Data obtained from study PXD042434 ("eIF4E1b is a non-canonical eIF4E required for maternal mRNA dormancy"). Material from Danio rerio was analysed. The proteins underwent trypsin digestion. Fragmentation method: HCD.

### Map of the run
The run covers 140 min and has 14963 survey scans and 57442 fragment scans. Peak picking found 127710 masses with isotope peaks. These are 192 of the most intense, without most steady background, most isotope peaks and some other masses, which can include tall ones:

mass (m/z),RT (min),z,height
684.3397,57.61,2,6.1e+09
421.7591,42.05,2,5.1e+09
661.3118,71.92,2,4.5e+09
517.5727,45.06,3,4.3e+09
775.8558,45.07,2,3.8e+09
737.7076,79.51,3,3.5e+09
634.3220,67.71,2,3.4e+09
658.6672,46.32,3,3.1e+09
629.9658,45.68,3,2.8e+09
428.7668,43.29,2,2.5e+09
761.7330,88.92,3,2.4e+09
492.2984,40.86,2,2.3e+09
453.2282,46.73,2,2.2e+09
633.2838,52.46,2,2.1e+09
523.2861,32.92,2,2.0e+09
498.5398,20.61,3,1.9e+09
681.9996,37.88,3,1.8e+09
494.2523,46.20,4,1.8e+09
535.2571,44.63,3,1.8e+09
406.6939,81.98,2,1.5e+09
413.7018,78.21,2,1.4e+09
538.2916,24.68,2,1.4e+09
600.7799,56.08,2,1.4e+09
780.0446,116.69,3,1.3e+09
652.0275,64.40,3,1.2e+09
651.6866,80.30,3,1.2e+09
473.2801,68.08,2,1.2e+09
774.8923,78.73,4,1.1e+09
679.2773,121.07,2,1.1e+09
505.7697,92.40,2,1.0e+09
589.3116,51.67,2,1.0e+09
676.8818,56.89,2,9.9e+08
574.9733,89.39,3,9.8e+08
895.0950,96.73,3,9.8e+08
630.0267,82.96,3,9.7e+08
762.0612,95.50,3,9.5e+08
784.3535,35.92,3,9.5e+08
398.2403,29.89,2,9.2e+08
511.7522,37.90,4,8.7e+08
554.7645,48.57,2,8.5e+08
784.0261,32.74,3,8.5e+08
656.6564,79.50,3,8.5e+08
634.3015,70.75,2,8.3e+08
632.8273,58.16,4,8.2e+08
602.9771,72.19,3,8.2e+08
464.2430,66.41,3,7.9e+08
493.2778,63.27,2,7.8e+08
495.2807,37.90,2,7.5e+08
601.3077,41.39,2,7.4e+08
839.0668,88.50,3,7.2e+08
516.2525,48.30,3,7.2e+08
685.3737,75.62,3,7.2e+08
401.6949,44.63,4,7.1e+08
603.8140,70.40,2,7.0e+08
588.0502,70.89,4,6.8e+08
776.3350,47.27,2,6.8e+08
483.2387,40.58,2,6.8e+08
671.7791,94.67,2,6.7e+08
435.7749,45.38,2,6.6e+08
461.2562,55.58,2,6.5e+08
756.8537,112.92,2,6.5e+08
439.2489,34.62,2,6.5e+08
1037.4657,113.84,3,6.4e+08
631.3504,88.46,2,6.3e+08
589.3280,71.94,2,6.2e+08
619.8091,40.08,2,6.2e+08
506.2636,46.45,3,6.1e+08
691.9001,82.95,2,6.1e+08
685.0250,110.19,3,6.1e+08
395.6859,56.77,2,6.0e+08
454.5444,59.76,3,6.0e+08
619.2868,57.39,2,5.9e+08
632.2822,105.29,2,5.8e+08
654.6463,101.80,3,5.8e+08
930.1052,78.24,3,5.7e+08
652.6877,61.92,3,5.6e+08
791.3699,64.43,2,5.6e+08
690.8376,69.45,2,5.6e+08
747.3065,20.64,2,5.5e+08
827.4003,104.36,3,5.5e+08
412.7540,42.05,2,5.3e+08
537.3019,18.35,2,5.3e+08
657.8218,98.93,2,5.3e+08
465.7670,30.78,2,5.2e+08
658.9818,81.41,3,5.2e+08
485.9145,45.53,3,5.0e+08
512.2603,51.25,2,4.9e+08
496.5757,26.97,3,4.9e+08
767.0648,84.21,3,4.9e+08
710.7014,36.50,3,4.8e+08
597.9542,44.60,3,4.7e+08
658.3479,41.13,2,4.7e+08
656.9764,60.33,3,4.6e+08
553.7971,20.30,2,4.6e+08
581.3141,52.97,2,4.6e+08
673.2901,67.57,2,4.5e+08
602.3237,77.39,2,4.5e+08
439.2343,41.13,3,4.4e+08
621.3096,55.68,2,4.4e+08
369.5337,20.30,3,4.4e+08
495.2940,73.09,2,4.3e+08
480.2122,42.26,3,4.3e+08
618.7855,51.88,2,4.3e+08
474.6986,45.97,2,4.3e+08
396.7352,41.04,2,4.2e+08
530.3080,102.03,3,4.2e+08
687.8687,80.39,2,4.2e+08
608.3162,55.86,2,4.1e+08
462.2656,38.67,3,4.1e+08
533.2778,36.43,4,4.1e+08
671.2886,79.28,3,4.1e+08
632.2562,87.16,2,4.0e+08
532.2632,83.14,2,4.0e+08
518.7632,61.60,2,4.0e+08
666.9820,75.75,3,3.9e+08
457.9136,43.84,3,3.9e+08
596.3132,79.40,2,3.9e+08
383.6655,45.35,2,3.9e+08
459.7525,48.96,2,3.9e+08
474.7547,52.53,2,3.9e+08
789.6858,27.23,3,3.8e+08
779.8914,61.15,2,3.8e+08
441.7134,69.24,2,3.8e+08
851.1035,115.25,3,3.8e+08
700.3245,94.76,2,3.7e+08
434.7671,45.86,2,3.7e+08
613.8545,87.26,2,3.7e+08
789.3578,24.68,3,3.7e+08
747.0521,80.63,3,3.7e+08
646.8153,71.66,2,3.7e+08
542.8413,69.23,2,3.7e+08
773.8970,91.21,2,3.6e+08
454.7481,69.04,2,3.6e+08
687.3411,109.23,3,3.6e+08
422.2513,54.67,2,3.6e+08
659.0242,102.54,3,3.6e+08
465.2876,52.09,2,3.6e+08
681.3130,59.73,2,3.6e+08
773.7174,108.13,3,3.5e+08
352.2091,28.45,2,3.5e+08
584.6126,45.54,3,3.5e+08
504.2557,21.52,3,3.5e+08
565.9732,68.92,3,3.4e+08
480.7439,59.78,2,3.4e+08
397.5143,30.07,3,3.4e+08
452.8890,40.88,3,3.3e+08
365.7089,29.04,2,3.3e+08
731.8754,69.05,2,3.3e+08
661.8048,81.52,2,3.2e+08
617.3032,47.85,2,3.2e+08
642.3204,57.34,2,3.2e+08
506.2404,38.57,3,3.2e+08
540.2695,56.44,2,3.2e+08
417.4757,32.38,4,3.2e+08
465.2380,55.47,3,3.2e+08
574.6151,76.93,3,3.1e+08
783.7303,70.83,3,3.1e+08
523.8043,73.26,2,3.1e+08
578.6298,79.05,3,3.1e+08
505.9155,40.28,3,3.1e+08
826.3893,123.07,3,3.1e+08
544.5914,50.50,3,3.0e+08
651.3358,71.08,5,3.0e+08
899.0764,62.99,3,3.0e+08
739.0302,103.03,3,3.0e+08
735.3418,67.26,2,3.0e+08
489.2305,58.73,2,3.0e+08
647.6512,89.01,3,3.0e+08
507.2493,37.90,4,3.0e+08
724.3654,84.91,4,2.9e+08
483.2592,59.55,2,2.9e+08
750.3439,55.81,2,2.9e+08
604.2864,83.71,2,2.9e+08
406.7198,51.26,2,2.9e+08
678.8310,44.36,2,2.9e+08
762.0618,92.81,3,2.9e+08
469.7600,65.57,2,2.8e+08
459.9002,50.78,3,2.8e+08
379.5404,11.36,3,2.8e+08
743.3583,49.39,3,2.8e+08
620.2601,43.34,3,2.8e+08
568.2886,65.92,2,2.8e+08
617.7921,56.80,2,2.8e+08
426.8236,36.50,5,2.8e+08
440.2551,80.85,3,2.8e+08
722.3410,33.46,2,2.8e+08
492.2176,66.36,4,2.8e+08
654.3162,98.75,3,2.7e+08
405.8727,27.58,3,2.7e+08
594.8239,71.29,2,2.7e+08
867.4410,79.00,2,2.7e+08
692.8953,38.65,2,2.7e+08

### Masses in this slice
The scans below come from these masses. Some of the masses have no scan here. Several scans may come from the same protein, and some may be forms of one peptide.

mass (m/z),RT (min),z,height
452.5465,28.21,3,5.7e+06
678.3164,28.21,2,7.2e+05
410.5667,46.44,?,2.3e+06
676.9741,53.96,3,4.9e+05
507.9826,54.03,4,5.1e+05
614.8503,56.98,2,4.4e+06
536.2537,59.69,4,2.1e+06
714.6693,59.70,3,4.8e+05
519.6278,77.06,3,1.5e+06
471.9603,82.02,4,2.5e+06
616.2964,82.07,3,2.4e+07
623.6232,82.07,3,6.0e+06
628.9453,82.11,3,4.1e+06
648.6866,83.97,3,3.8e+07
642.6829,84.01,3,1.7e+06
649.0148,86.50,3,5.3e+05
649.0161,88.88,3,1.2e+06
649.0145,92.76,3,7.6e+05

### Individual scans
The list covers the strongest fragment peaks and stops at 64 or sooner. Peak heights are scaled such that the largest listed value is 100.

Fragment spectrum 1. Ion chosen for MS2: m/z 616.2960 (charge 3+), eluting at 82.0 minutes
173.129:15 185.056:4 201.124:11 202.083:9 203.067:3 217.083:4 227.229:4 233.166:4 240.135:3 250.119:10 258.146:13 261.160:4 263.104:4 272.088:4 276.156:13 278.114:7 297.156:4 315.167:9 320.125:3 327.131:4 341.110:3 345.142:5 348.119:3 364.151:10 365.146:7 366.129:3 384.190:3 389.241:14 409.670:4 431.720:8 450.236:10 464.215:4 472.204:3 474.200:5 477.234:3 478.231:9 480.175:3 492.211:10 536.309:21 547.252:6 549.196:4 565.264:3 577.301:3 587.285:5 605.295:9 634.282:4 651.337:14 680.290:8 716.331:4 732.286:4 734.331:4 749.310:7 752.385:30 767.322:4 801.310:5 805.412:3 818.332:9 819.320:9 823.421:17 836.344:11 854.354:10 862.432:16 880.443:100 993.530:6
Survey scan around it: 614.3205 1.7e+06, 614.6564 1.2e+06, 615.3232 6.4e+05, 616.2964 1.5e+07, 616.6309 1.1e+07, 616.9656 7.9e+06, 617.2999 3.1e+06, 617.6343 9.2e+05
Identified fragments:
- a2+, 173.13
- internal SD-H2O, 185.06
- b2+, 201.12
- internal SN, 202.08
- internal SD, 203.07
- internal TD, 217.08
- internal FL-CO, 233.17
- internal NY-CO, 250.12
- y2-H2O+, 258.15
- internal FL, 261.16
- internal DF, 263.10
- y2+, 276.16
- internal NY, 278.11
- b3-H2O+, 297.16
- b3+, 315.17
- internal GATD, 345.14
- internal YSD-H2O, 348.12
- internal TDF, 364.15
- internal SNY, 365.15
- internal YSD, 366.13
- y3+, 389.24
- y8-H2O++, 431.72
- a4+, 450.24
- internal TDFL, 477.23
- b4+, 478.23
- internal NYSD, 480.18
- y4+, 536.31
- b5-H2O+, 547.25
- b5+, 565.26
- y5+, 651.34
- b6+, 680.29
- b7-H2O+, 749.31
- y6+, 752.39
- b7+, 767.32
- y7-H2O+, 805.41
- y7+, 823.42
- b8-H2O+, 836.34
- b8+, 854.35
- y8-H2O+, 862.43
- y8+, 880.44
- y9+, 993.53
First choice: LSNYSDSSIGATDFLEK
Certainty: 99%
From: Cytoplasmic polyadenylation element-binding protein 1 (cpeb1, Q9YGX5)

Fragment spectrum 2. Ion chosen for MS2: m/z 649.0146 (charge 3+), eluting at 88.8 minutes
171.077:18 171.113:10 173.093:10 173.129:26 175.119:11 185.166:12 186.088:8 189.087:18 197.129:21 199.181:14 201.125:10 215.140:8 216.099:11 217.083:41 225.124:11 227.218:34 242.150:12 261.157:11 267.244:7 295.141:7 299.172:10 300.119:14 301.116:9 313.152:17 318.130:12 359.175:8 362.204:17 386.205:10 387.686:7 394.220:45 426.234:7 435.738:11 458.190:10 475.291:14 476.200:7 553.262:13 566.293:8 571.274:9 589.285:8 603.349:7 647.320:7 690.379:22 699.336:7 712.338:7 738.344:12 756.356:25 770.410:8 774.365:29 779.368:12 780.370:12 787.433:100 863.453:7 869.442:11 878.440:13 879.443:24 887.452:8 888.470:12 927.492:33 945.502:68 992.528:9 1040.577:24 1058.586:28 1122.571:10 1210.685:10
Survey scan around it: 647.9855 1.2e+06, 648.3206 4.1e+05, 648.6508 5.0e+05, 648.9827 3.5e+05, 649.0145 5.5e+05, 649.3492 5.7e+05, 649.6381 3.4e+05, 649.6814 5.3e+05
Identified fragments:
- internal GI, 171.11
- y3-NH3++, 173.09
- internal SL-CO, 173.13
- internal QG, 186.09
- a2+, 189.09
- internal LT-H2O, 197.13
- internal SL, 201.13
- internal LT, 215.14
- internal SQ, 216.10
- b2+, 217.08
- internal LQ, 242.15
- y2+, 261.16
- internal PSQ-H2O, 295.14
- internal LQG, 299.17
- b3-H2O+, 300.12
- internal PSQ, 313.15
- b3+, 318.13
- y3+, 362.20
- internal SLQG, 386.21
- y7++, 394.22
- internal PSQL, 426.23
- y8-H2O++, 435.74
- b5-H2O+, 458.19
- y4+, 475.29
- b5+, 476.20
- b6-H2O+, 571.27
- b6+, 589.29
- y5+, 603.35
- y6+, 690.38
- b7-H2O+, 699.34
- b8-H2O+, 756.36
- y7-NH3+, 770.41
- b8+, 774.37
- y7+, 787.43
- b9-H2O+, 869.44
- b9+, 887.45
- y9-H2O+, 927.49
- y9+, 945.50
- y10-H2O+, 1040.58
- y10+, 1058.59
- y12-H2O+, 1210.69
First choice: TN[+0.9840]TASLQGILGTPSQLTNK
Certainty: 95%
From: Cytoplasmic polyadenylation element-binding protein 1 (cpeb1, Q9YGX5)

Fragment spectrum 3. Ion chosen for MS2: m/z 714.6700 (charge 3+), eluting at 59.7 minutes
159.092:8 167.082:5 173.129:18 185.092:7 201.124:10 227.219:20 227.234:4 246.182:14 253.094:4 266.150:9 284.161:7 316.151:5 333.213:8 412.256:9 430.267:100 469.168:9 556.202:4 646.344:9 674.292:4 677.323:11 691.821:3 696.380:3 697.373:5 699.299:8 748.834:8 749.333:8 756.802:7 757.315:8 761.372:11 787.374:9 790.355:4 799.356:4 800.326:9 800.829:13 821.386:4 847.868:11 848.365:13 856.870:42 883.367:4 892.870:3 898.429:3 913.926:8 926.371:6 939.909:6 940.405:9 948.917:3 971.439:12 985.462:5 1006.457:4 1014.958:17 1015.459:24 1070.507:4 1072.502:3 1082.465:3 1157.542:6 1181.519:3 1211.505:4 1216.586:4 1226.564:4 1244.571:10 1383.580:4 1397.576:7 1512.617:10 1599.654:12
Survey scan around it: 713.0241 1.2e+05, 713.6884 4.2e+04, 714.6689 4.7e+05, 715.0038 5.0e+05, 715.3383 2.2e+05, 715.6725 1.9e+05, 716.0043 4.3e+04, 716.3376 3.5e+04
Identified fragments:
- imm W, 159.09
- internal PS-H2O, 167.08
- a2+, 173.13
- internal PS, 185.09
- b2+, 201.12
- y2+, 246.18
- internal HD, 253.09
- internal PSV-H2O, 266.15
- internal PSV, 284.16
- b3+, 316.15
- y3+, 333.21
- y4-H2O+, 412.26
- y4+, 430.27
- internal HDTD, 469.17
- y6+, 646.34
- b12++, 748.83
- b12++ isotope, 749.33
- y7+, 761.37
- b6+, 787.37
- b13-H2O++, 790.36
- b13++, 799.36
- b14-H2O++, 847.87
- b14-NH3++, 848.37
- b14++, 856.87
- y8+, 898.43
- y15++, 913.93
- b16-H2O++, 939.91
- b16-NH3++, 940.41
- b16++, 948.92
- y16++, 971.44
- y9+, 985.46
- y17++, 1014.96
- y17++ isotope, 1015.46
- b8+, 1070.51
- y10+, 1072.50
- b9+, 1157.54
- b10-H2O+, 1226.56
- b10+, 1244.57
First choice: LSDWERPWSSHDTDPSVK
Certainty: 99%
From: Cytoplasmic polyadenylation element-binding protein 1 (cpeb1, Q9YGX5)

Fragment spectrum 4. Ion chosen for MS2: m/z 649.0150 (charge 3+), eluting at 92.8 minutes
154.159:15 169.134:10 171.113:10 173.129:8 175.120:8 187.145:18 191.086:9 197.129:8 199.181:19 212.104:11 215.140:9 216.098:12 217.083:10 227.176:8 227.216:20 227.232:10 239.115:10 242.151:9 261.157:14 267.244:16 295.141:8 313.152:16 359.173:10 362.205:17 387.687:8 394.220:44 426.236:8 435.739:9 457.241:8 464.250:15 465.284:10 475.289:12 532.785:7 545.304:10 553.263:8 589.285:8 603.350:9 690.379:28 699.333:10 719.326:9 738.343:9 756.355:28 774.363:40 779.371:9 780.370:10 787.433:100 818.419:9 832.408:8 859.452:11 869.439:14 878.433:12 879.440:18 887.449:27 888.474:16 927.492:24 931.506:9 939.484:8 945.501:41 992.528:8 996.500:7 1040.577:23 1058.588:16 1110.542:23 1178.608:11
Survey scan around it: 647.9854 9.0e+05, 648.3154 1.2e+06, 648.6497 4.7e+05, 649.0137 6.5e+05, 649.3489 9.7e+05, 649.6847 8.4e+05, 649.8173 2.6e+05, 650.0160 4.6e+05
The same precursor as scan 2, but 4 min later. The peaks in common include that scan's y3+, y4+, y5+, y6+, y7+, y7++, y9+ and y10+.
Identified fragments:
- internal GI, 171.11
- internal LT-CO, 187.15
- internal LT-H2O, 197.13
- internal IL-CO, 199.18
- internal LT, 215.14
- internal SQ, 216.10
- b2+, 217.08
- internal IL, 227.18
- internal LQ, 242.15
- y2+, 261.16
- internal PSQ-H2O, 295.14
- internal PSQ, 313.15
- y3+, 362.21
- y7++, 394.22
- internal PSQL, 426.24
- y8-H2O++, 435.74
- internal QLTN, 457.24
- y9-H2O++, 464.25
- y4+, 475.29
- b6+, 589.29
- y5+, 603.35
- y6+, 690.38
- b7-H2O+, 699.33
- b8-H2O+, 756.36
- b8+, 774.36
- y7+, 787.43
- a9+, 859.45
- b9-H2O+, 869.44
- b9+, 887.45
- y8+, 888.47
- y9-H2O+, 927.49
- y9+, 945.50
- y10-H2O+, 1040.58
- y10+, 1058.59
First choice: TN[+0.9840]TASLQGILGTPSQLTNK
Certainty: 90%
From: Cytoplasmic polyadenylation element-binding protein 1 (cpeb1, Q9YGX5)

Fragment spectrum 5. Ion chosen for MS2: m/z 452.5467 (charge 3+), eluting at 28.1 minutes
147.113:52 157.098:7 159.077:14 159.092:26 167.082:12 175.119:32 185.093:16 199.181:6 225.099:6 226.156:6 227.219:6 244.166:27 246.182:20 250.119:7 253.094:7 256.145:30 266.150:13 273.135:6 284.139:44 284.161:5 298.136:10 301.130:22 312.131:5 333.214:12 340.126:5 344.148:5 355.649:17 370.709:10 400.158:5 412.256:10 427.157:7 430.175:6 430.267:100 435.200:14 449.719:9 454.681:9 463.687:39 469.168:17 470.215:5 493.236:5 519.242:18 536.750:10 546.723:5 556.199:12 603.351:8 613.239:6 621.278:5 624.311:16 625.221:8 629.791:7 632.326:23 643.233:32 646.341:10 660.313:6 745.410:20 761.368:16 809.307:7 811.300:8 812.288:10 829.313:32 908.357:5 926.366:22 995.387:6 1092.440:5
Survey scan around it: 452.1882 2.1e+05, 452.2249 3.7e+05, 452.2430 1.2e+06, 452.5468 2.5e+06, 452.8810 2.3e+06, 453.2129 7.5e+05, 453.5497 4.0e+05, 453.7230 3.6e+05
Against scan 3, the neutral mass is about 786.37 Da lighter. The peaks in common include scan 3's y2+, y3+, y4+, y6+ and y7+. Moved by the same mass, divided by the ion's charge: scan 3's b8+ to 284.14 (b2+ here), b12++ to 355.65 (b6++ here), b14++ to 463.69 (b8++ here).
Identified fragments:
- y1+, 147.11
- internal PS-CO, 157.10
- imm W, 159.09
- internal PS-H2O, 167.08
- internal PS, 185.09
- internal SH, 225.10
- y2+, 246.18
- internal HD, 253.09
- a2+, 256.15
- internal PSV-H2O, 266.15
- b2+, 284.14
- internal PSV, 284.16
- b5++, 298.14
- internal SSH, 312.13
- y3+, 333.21
- internal SHD, 340.13
- b6++, 355.65
- y4-H2O+, 412.26
- internal SSHD, 427.16
- y4+, 430.27
- y8++, 449.72
- b8-H2O++, 454.68
- b8++, 463.69
- internal HDTD, 469.17
- y9++, 493.24
- y10++, 536.75
- b10-H2O++, 546.72
- y11-NH3++, 621.28
- y11++, 629.79
- y6+, 646.34
- y7+, 761.37
- b8-H2O+, 908.36
- b8+, 926.37
- b10-H2O+, 1092.44
First choice: PWSSHDTDPSVK
Certainty: 99%
From: Cytoplasmic polyadenylation element-binding protein 1 (cpeb1, Q9YGX5)

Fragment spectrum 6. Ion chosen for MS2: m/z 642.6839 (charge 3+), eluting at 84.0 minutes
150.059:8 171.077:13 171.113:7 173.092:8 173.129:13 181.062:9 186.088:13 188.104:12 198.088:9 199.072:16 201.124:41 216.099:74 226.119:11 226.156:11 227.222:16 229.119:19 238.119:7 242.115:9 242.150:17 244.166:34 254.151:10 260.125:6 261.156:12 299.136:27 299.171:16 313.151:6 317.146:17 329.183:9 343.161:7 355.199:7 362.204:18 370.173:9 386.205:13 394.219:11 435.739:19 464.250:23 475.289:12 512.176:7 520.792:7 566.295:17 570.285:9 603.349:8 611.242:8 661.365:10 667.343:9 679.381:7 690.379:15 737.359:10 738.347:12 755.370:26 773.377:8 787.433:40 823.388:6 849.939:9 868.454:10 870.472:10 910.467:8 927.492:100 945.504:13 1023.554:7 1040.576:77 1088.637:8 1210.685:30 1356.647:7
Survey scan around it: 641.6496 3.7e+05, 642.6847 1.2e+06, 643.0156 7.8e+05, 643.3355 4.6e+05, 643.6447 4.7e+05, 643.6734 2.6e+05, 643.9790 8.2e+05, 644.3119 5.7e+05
Compared with scan 2, this peptide measures about 18.99 Da lighter. Shared peaks include that scan's y2+, y3+, y4+, y5+, y6+, y7+ and y7++.
Identified fragments:
- internal GI, 171.11
- y3-NH3++, 173.09
- internal SL-CO, 173.13
- internal QG, 186.09
- a2+, 188.10
- b2-H2O+, 198.09
- b2-NH3+, 199.07
- internal SL, 201.12
- b2+, 216.10
- internal GT[-18.0106]P, 238.12
- internal TAS-H2O, 242.12
- internal LQ, 242.15
- internal LGT[-18.0106], 254.15
- internal TAS, 260.13
- y2+, 261.16
- b3-H2O+, 299.14
- internal LQG, 299.17
- internal PSQ, 313.15
- b3+, 317.15
- internal SLQ, 329.18
- y3+, 362.20
- b4-H2O+, 370.17
- internal SLQG, 386.21
- y7++, 394.22
- y8++, 435.74
- y9++, 464.25
- y4+, 475.29
- y10++, 520.79
- b6-H2O+, 570.29
- y5+, 603.35
- y13-NH3++, 661.37
- y6+, 690.38
- b8-H2O+, 755.37
- b8+, 773.38
- y7+, 787.43
- b9-H2O+, 868.45
- y8+, 870.47
- y9-NH3+, 910.47
- y9+, 927.49
- y10-NH3+, 1023.55
- y10+, 1040.58
- y12+, 1210.69
First choice: TNTASLQGILGT[-18.0106]PSQLTNK
Certainty: 90%
From: Cytoplasmic polyadenylation element-binding protein 1 (cpeb1, Q9YGX5)

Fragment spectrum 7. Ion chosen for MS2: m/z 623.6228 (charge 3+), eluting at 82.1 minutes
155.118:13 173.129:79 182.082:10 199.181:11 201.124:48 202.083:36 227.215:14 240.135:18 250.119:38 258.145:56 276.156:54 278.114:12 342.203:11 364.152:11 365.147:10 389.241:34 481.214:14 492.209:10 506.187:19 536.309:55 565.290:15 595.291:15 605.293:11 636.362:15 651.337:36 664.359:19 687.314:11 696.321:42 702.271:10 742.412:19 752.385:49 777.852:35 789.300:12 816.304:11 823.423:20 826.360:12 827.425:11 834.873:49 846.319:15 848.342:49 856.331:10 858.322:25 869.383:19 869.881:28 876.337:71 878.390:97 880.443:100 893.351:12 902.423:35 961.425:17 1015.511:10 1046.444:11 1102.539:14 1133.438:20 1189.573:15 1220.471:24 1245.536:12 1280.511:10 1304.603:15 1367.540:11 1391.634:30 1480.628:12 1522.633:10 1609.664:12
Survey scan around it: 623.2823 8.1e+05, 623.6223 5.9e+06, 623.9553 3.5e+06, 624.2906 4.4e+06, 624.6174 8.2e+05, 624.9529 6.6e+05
Against scan 1, the neutral mass is about 21.98 Da heavier. Recurring here: scan 1's b2+, y2+, y3+, y4+, y5+, y6+, y7+ and y8+. Moved by the same mass: scan 1's b6+ to 702.27, b7+ to 789.30, b8+ to 876.34.
Identified fragments:
- a2+, 173.13
- b2+, 201.12
- internal SN, 202.08
- internal NY-CO, 250.12
- y2-H2O+, 258.15
- y2+, 276.16
- internal NY, 278.11
- internal TDF, 364.15
- internal SNY, 365.15
- y3+, 389.24
- y4+, 536.31
- y5+, 651.34
- y13-H2O++, 687.31
- y13++, 696.32
- b6+, 702.27
- y6+, 752.39
- y14++, 777.85
- b7+, 789.30
- y7+, 823.42
- y15-NH3++, 826.36
- y15++, 834.87
- a8+, 848.34
- b8-H2O+, 858.32
- y16-H2O++, 869.38
- y16-NH3++, 869.88
- b8+, 876.34
- y16++, 878.39
- y8+, 880.44
- b10+, 1046.44
- y12+, 1304.60
- y13+, 1391.63
- b14+, 1480.63
First choice: LSNYSDSSIGATDFLEK with a sodium ion in place of a proton (+21.982 Da); the site is not settled
Certainty: 90%
From: Cytoplasmic polyadenylation element-binding protein 1 (cpeb1, Q9YGX5)

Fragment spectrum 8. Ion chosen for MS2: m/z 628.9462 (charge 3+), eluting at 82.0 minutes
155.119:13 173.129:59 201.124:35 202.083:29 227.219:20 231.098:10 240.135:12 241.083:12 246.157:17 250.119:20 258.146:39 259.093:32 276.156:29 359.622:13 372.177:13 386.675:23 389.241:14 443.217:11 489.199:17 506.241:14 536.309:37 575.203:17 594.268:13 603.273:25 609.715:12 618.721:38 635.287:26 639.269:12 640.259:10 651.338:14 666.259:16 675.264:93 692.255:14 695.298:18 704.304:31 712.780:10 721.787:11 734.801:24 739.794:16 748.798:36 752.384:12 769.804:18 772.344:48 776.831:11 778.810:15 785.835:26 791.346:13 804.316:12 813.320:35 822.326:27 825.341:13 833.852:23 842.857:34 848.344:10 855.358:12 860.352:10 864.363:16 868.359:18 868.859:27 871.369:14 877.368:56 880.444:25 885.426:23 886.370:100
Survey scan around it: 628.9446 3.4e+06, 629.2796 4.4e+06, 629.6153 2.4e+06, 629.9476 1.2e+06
Relative to scan 1, the neutral mass is about 37.95 Da heavier. The peaks in common include scan 1's b2+, y2+, y3+, y4+, y5+, y6+ and y8+.
Identified fragments:
- a2+, 173.13
- b2+, 201.12
- y2-H2O+, 258.15
- y2+, 276.16
- y3+, 389.24
- y4+, 536.31
- y5+, 651.34
- y13-H2O++, 695.30
- y13++, 704.30
- y6+, 752.38
- y14-H2O++, 776.83
- y14++, 785.84
- y15-H2O++, 833.85
- y15++, 842.86
- y16-H2O++, 877.37
- y8+, 880.44
- y16++, 886.37
First choice: LSNYSDSSIGATDFLEK + a calcium ion in place of two protons (+37.947 Da) (site open)
Certainty: 90%
From: Cytoplasmic polyadenylation element-binding protein 1 (cpeb1, Q9YGX5)

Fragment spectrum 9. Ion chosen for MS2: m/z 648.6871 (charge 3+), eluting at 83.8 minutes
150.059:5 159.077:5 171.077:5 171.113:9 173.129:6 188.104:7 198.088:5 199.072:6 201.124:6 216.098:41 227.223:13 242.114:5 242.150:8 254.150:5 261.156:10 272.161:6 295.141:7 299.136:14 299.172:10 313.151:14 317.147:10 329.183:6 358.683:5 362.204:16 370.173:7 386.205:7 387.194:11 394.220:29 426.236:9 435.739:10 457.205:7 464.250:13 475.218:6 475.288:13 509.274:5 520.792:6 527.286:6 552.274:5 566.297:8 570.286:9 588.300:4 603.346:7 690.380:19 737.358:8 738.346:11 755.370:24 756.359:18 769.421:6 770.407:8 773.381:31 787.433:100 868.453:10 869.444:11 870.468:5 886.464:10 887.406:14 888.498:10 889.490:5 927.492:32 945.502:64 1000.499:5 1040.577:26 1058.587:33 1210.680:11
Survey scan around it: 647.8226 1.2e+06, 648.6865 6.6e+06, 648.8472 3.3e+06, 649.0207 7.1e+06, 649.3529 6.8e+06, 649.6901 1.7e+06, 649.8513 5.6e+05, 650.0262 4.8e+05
Compared with scan 2, this peptide measures about 0.98 Da lighter. Shared peaks include scan 2's y3+, y4+, y5+, y6+, y7+, y7++, y9+ and y10+. Shifted by that mass: that scan's b2+ to 216.10, b3+ to 317.15, b5+ to 475.22, b6+ to 588.30, b8+ to 773.38.
Identified fragments:
- internal AS, 159.08
- internal GI, 171.11
- internal SL-CO, 173.13
- a2+, 188.10
- b2-H2O+, 198.09
- b2-NH3+, 199.07
- internal SL, 201.12
- b2+, 216.10
- internal LQ, 242.15
- internal ASL-H2O, 254.15
- y2+, 261.16
- internal ASL, 272.16
- internal PSQ-H2O, 295.14
- b3-H2O+, 299.14
- internal LQG, 299.17
- internal PSQ, 313.15
- b3+, 317.15
- internal SLQ, 329.18
- y3+, 362.20
- b4-H2O+, 370.17
- internal SLQG, 386.21
- y7++, 394.22
- internal PSQL, 426.24
- y8-H2O++, 435.74
- b5-H2O+, 457.21
- y9-H2O++, 464.25
- b5+, 475.22
- y4+, 475.29
- y10-H2O++, 520.79
- internal PSQLT, 527.29
- b6-H2O+, 570.29
- b6+, 588.30
- y5+, 603.35
- y6+, 690.38
- b8-H2O+, 755.37
- b8-NH3+, 756.36
- y7-H2O+, 769.42
- y7-NH3+, 770.41
- b8+, 773.38
- y7+, 787.43
- b9-H2O+, 868.45
- b9-NH3+, 869.44
- y8-H2O+, 870.47
- b9+, 886.46
- y9-H2O+, 927.49
- y9+, 945.50
- y10-H2O+, 1040.58
- y10+, 1058.59
- y12-H2O+, 1210.68
First choice: TNTASLQGILGTPSQLTNK
Certainty: 99%
From: Cytoplasmic polyadenylation element-binding protein 1 (cpeb1, Q9YGX5)

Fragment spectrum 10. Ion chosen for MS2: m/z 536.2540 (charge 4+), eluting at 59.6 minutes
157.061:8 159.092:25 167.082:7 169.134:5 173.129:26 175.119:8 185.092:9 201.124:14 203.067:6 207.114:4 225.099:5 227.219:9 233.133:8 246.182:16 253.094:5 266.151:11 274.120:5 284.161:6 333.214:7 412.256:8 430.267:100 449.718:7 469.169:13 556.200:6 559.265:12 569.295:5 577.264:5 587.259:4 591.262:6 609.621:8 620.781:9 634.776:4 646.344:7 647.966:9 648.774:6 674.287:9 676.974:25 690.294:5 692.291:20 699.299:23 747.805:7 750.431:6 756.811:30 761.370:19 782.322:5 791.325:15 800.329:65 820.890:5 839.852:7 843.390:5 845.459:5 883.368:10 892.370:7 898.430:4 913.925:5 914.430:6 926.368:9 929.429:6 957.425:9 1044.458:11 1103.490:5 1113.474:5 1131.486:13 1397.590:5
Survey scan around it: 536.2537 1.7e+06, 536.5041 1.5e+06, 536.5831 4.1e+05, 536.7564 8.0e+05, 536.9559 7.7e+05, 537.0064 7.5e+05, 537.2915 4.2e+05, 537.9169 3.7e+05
The same neutral mass as scan 3, at another charge and at about the same time. Recurring here: that scan's b2+, y2+, y3+, y4+, y6+, y7+, y8+ and y15++.
Identified fragments:
- imm W, 159.09
- a2+, 173.13
- b2+, 201.12
- y2+, 246.18
- internal PSV-H2O, 266.15
- internal PSV, 284.16
- y3+, 333.21
- y4-H2O+, 412.26
- y4+, 430.27
- y8++, 449.72
- internal HDTD, 469.17
- internal DWER, 587.26
- y15+++, 609.62
- y11-H2O++, 620.78
- y6+, 646.34
- y16+++, 647.97
- y17+++, 676.97
- y7+, 761.37
- y14++, 820.89
- y8+, 898.43
- y15++, 913.93
- y15++ isotope, 914.43
First choice: LSDWERPWSSHDTDPSVK
Certainty: 99%
From: Cytoplasmic polyadenylation element-binding protein 1 (cpeb1, Q9YGX5)

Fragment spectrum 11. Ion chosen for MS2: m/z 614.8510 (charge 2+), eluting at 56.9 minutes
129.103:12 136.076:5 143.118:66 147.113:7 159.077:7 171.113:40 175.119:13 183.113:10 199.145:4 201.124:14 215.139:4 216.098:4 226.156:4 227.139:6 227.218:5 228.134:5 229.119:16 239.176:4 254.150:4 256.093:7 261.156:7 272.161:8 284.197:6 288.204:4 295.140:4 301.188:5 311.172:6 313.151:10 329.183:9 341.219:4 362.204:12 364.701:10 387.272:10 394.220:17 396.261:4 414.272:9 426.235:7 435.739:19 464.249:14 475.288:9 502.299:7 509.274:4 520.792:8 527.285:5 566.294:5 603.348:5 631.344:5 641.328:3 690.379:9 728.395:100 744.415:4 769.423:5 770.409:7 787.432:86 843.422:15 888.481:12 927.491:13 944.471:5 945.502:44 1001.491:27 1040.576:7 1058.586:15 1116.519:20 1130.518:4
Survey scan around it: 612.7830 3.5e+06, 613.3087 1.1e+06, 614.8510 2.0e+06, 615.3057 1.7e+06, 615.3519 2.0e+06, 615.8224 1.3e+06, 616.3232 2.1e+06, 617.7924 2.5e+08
Relative to scan 9, this peptide measures about 715.35 Da lighter. Recurring here: scan 9's y3+, y4+, y5+, y6+, y7+, y7++, y9+ and y10+. Moved by the same mass: that scan's b9+ to 171.11 (b2+ here).
Identified fragments:
- y1-H2O+, 129.10
- a2+, 143.12
- y1+, 147.11
- internal GT, 159.08
- b2+, 171.11
- internal LT, 215.14
- internal SQ, 216.10
- internal LGT-H2O, 254.15
- y2+, 261.16
- internal LGT, 272.16
- b3+, 284.20
- internal PSQ-H2O, 295.14
- internal SQL-H2O, 311.17
- internal PSQ, 313.15
- internal SQL, 329.18
- b4+, 341.22
- y3+, 362.20
- y7++, 394.22
- internal PSQL, 426.24
- y8-H2O++, 435.74
- y9-H2O++, 464.25
- y4+, 475.29
- y10-H2O++, 520.79
- internal PSQLT, 527.29
- y5+, 603.35
- internal PSQLTN, 641.33
- y6+, 690.38
- y7-H2O+, 769.42
- y7-NH3+, 770.41
- y7+, 787.43
- y8+, 888.48
- y9-H2O+, 927.49
- y9+, 945.50
- y10-H2O+, 1040.58
- y10+, 1058.59
First choice: GILGTPSQLTNK
Certainty: 99%
From: Cytoplasmic polyadenylation element-binding protein 1 (cpeb1, Q9YGX5)

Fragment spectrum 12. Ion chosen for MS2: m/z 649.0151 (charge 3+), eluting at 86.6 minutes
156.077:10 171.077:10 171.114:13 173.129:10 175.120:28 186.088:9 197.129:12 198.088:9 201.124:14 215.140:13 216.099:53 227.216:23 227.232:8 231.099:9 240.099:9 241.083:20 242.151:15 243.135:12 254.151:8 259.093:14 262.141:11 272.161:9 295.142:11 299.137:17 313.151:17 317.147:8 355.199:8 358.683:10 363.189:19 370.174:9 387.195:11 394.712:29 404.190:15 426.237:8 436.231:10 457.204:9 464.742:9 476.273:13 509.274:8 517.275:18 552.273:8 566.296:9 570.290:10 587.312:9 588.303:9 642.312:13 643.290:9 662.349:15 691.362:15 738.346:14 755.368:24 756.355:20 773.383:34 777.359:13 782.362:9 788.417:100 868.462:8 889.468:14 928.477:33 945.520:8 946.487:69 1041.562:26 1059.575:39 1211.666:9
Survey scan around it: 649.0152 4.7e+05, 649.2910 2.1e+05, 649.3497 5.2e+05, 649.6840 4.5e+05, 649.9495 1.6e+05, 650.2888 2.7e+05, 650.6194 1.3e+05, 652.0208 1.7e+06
Relative to scan 9, this peptide measures about 0.98 Da heavier. Recurring here: scan 9's b2+, b3+, b6+ and b8+. Moved by the same mass: scan 9's y2+ to 262.14, y3+ to 363.19, y4+ to 476.27, y6+ to 691.36, y7+ to 788.42.
Identified fragments:
- internal GI, 171.11
- internal SL-CO, 173.13
- internal QG, 186.09
- internal LT-H2O, 197.13
- b2-H2O+, 198.09
- internal SL, 201.12
- internal LT, 215.14
- b2+, 216.10
- internal LQ, 242.15
- internal ASL-H2O, 254.15
- y2+, 262.14
- internal ASL, 272.16
- internal PSQ-H2O, 295.14
- b3-H2O+, 299.14
- internal PSQ, 313.15
- b3+, 317.15
- y3+, 363.19
- b4-H2O+, 370.17
- y7++, 394.71
- internal PSQL, 426.24
- y8-H2O++, 436.23
- b5-H2O+, 457.20
- y9-H2O++, 464.74
- y4+, 476.27
- b6-H2O+, 570.29
- y5-NH3+, 587.31
- b6+, 588.30
- internal PSQLTN[+0.9840], 642.31
- y6+, 691.36
- b8-H2O+, 755.37
- b8-NH3+, 756.36
- b8+, 773.38
- y7+, 788.42
- b9-H2O+, 868.46
- y8+, 889.47
- y9-H2O+, 928.48
- y9+, 946.49
- y10-H2O+, 1041.56
- y10+, 1059.58
- y12-H2O+, 1211.67
First choice: TNTASLQGILGTPSQLTN[+0.9840]K
Certainty: 99%
From: Cytoplasmic polyadenylation element-binding protein 1 (cpeb1, Q9YGX5)

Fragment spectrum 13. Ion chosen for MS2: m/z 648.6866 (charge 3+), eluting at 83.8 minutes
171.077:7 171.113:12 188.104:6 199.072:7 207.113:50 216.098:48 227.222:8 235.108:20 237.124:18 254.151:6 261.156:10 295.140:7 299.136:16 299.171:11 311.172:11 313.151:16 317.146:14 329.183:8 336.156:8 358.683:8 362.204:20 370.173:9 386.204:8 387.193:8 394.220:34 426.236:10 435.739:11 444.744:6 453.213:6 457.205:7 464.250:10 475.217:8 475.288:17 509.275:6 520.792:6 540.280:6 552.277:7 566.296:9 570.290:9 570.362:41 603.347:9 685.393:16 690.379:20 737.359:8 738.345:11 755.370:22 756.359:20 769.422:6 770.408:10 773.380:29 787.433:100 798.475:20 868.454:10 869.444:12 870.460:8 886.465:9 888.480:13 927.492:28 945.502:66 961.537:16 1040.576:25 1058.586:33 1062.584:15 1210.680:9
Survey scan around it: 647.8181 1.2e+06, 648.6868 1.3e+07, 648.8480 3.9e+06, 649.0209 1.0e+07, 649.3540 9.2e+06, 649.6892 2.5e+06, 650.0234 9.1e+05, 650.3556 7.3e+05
The same precursor as scan 9 and at about the same time. Shared peaks include that scan's y3+, y4+, y5+, y6+, y7+, y7++, y9+ and y10+.
Identified fragments:
- internal GI, 171.11
- a2+, 188.10
- b2-NH3+, 199.07
- b2+, 216.10
- y2+, 261.16
- internal PSQ-H2O, 295.14
- b3-H2O+, 299.14
- internal LQG, 299.17
- internal SLQ-H2O, 311.17
- internal PSQ, 313.15
- b3+, 317.15
- internal SLQ, 329.18
- y3+, 362.20
- b4-H2O+, 370.17
- internal SLQG, 386.20
- y7++, 394.22
- internal PSQL, 426.24
- y8-H2O++, 435.74
- y8++, 444.74
- b5-H2O+, 457.21
- y9-H2O++, 464.25
- b5+, 475.22
- y4+, 475.29
- y10-H2O++, 520.79
- b6-H2O+, 570.29
- y5+, 603.35
- y6+, 690.38
- b8-H2O+, 755.37
- b8-NH3+, 756.36
- y7-H2O+, 769.42
- y7-NH3+, 770.41
- b8+, 773.38
- y7+, 787.43
- b9-H2O+, 868.45
- b9-NH3+, 869.44
- b9+, 886.47
- y8+, 888.48
- y9-H2O+, 927.49
- y9+, 945.50
- y10-H2O+, 1040.58
- y10+, 1058.59
- y12-H2O+, 1210.68
First choice: TNTASLQGILGTPSQLTNK
Certainty: 99%
From: Cytoplasmic polyadenylation element-binding protein 1 (cpeb1, Q9YGX5)
Probable second peptide in the scan: SFTYIDPNVLK [z=2] - b2+ 235.11, b3+ 336.16, y5+ 570.36, y6+ 685.39, y7+ 798.48, y8+ 961.54, y9+ 1062.58

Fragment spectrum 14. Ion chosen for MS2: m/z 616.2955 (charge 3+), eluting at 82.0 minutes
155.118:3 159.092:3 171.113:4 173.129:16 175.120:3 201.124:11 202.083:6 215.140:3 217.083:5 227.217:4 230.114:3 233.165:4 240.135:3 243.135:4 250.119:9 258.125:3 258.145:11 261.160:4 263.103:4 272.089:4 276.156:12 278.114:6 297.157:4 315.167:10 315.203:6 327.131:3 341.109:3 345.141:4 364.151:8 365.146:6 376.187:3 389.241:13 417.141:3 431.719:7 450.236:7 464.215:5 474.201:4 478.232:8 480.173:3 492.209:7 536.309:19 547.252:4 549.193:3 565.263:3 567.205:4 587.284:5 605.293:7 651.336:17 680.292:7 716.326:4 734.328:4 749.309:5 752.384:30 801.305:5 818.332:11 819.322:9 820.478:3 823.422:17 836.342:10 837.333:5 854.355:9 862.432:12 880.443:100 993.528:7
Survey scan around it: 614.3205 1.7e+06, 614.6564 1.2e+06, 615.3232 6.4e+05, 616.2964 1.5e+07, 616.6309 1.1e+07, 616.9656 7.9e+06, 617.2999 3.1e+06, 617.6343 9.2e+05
Same precursor as scan 1 and at about the same time. Shared peaks include that scan's y2+, y3+, y4+, y5+, y6+, y7+, y8+ and y9+.
Identified fragments:
- internal IG, 171.11
- a2+, 173.13
- b2+, 201.12
- internal SN, 202.08
- internal LE-CO, 215.14
- internal TD, 217.08
- internal GAT, 230.11
- internal FL-CO, 233.17
- internal LE, 243.14
- internal NY-CO, 250.12
- y2-H2O+, 258.15
- internal FL, 261.16
- internal DF, 263.10
- y2+, 276.16
- internal NY, 278.11
- b3-H2O+, 297.16
- b3+, 315.17
- internal GATD, 345.14
- internal TDF, 364.15
- internal SNY, 365.15
- internal DFL, 376.19
- y3+, 389.24
- y8-H2O++, 431.72
- a4+, 450.24
- b4+, 478.23
- internal NYSD, 480.17
- y4+, 536.31
- b5-H2O+, 547.25
- b5+, 565.26
- y5+, 651.34
- b6+, 680.29
- b7-H2O+, 749.31
- y6+, 752.38
- y7+, 823.42
- b8-H2O+, 836.34
- b8-NH3+, 837.33
- b8+, 854.36
- y8-H2O+, 862.43
- y8+, 880.44
- y9+, 993.53
First choice: LSNYSDSSIGATDFLEK
Certainty: 99%
From: Cytoplasmic polyadenylation element-binding protein 1 (cpeb1, Q9YGX5)

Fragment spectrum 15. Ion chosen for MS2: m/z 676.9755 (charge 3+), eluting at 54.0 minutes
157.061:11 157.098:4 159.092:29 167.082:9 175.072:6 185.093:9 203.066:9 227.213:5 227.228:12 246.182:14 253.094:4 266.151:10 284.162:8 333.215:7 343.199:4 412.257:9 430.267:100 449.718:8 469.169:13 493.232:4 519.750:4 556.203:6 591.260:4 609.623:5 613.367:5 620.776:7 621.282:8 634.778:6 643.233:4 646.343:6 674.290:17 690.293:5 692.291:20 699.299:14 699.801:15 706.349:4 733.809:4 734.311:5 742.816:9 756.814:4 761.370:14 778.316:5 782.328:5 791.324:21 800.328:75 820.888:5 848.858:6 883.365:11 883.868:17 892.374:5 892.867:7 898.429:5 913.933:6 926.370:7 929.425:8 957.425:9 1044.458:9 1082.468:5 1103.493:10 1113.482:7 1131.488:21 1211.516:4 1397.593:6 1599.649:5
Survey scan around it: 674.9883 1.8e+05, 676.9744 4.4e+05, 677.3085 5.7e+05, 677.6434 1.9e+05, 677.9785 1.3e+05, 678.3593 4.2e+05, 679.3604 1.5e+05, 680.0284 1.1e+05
Relative to scan 10, the neutral mass is about 113.08 Da lighter. Shared peaks include scan 10's y4+, y6+, y7+, y8+, y8++, y14++, y15++ and y15+++.
Identified fragments:
- internal PS-CO, 157.10
- imm W, 159.09
- internal PS-H2O, 167.08
- a2+, 175.07
- internal PS, 185.09
- b2+, 203.07
- y2+, 246.18
- internal HD, 253.09
- internal PSV-H2O, 266.15
- internal PSV, 284.16
- y3+, 333.22
- y4-H2O+, 412.26
- y4+, 430.27
- y8++, 449.72
- internal HDTD, 469.17
- y9++, 493.23
- y15+++, 609.62
- y11-NH3++, 621.28
- b10++, 634.78
- y6+, 646.34
- b5+, 674.29
- b11++, 692.29
- b12-H2O++, 733.81
- b12-H2O++ isotope, 734.31
- b12++, 742.82
- y7+, 761.37
- b13-H2O++, 791.32
- b13++, 800.33
- y14++, 820.89
- b14++, 848.86
- b15-H2O++, 883.37
- b15-H2O++ isotope, 883.87
- b15++, 892.37
- y8+, 898.43
- y15++, 913.93
- a7+, 929.43
- b7+, 957.43
- b8+, 1044.46
- a9+, 1103.49
- b9-H2O+, 1113.48
- b9+, 1131.49
- b13+, 1599.65
First choice: SDWERPWSSHDTDPSVK
Certainty: 99%
From: Cytoplasmic polyadenylation element-binding protein 1 (cpeb1, Q9YGX5)

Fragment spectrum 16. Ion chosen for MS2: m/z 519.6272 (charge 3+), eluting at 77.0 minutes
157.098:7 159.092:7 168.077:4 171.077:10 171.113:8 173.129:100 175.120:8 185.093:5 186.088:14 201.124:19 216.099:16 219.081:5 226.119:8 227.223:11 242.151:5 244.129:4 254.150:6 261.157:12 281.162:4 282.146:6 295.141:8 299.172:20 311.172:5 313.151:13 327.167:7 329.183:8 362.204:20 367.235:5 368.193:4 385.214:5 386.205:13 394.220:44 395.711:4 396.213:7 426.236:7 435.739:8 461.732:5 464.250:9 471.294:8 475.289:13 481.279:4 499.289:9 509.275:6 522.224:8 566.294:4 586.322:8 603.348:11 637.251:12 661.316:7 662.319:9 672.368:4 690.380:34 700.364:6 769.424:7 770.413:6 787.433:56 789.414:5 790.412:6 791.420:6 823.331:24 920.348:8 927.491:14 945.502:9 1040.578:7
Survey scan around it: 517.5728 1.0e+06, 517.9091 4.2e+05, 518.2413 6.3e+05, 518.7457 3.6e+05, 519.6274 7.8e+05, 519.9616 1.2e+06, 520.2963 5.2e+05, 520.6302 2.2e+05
Compared with scan 11, this peptide measures about 328.17 Da heavier. Recurring here: scan 11's y2+, y3+, y4+, y5+, y6+, y7+, y7++ and y9+. Shifted by that mass: scan 11's b2+ to 499.29 (b5+ here).
Identified fragments:
- internal PS-CO, 157.10
- internal GI, 171.11
- a2+, 173.13
- internal PS, 185.09
- internal QG, 186.09
- b2+, 201.12
- internal SQ, 216.10
- internal LQ, 242.15
- y2-NH3+, 244.13
- y2+, 261.16
- internal PSQ-H2O, 295.14
- internal LQG, 299.17
- b3-H2O+, 311.17
- internal PSQ, 313.15
- b3+, 329.18
- y3+, 362.20
- b4-H2O+, 368.19
- y7-H2O++, 385.21
- b4+, 386.21
- y7++, 394.22
- internal PSQL, 426.24
- y8-H2O++, 435.74
- y9-H2O++, 464.25
- a5+, 471.29
- y4+, 475.29
- b5-H2O+, 481.28
- b5+, 499.29
- y5-NH3+, 586.32
- y5+, 603.35
- y6-H2O+, 672.37
- y6+, 690.38
- y7-H2O+, 769.42
- y7-NH3+, 770.41
- y7+, 787.43
- y9-H2O+, 927.49
- y9+, 945.50
- y10-H2O+, 1040.58
First choice: SLQGILGTPSQLTNK
Certainty: 99%
From: Cytoplasmic polyadenylation element-binding protein 1 (cpeb1, Q9YGX5)

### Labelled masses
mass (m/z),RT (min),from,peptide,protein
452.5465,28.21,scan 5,PWSSHDTDPSVK,cpeb1
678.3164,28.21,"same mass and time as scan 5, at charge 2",PWSSHDTDPSVK,cpeb1
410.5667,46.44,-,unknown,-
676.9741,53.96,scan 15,SDWERPWSSHDTDPSVK,cpeb1
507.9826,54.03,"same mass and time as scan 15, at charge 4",SDWERPWSSHDTDPSVK,cpeb1
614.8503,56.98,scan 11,GILGTPSQLTNK,cpeb1
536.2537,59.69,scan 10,LSDWERPWSSHDTDPSVK,cpeb1
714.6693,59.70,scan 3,LSDWERPWSSHDTDPSVK,cpeb1
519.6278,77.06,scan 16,SLQGILGTPSQLTNK,cpeb1
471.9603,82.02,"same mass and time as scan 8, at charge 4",LSNYSDSSIGATDFLEK with a calcium ion in place of two protons (+37.947 Da) (unlocalised),cpeb1
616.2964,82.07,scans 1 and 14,LSNYSDSSIGATDFLEK,cpeb1
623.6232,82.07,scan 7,"LSNYSDSSIGATDFLEK and a sodium ion in place of a proton (+21.982 Da), position not fixed by the fragments",cpeb1
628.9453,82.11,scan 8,"LSNYSDSSIGATDFLEK, carrying a calcium ion in place of two protons (+37.947 Da) at an undetermined site",cpeb1
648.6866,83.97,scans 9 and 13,TNTASLQGILGTPSQLTNK,cpeb1
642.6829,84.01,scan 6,TNTASLQGILGT[-18.0106]PSQLTNK,cpeb1
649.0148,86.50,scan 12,TNTASLQGILGTPSQLTN[+0.9840]K,cpeb1
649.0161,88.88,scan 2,TN[+0.9840]TASLQGILGTPSQLTNK,cpeb1
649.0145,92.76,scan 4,TN[+0.9840]TASLQGILGTPSQLTNK,cpeb1

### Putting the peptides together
- Scans 1, 2, 3, 4, 5, 6, 7, 8, 9, 10, 11, 12, 13, 14, 15 and 16: 7 peptides of Cytoplasmic polyadenylation element-binding protein 1 (cpeb1, Q9YGX5). These scans cover residues 103-156 of its 559 residues.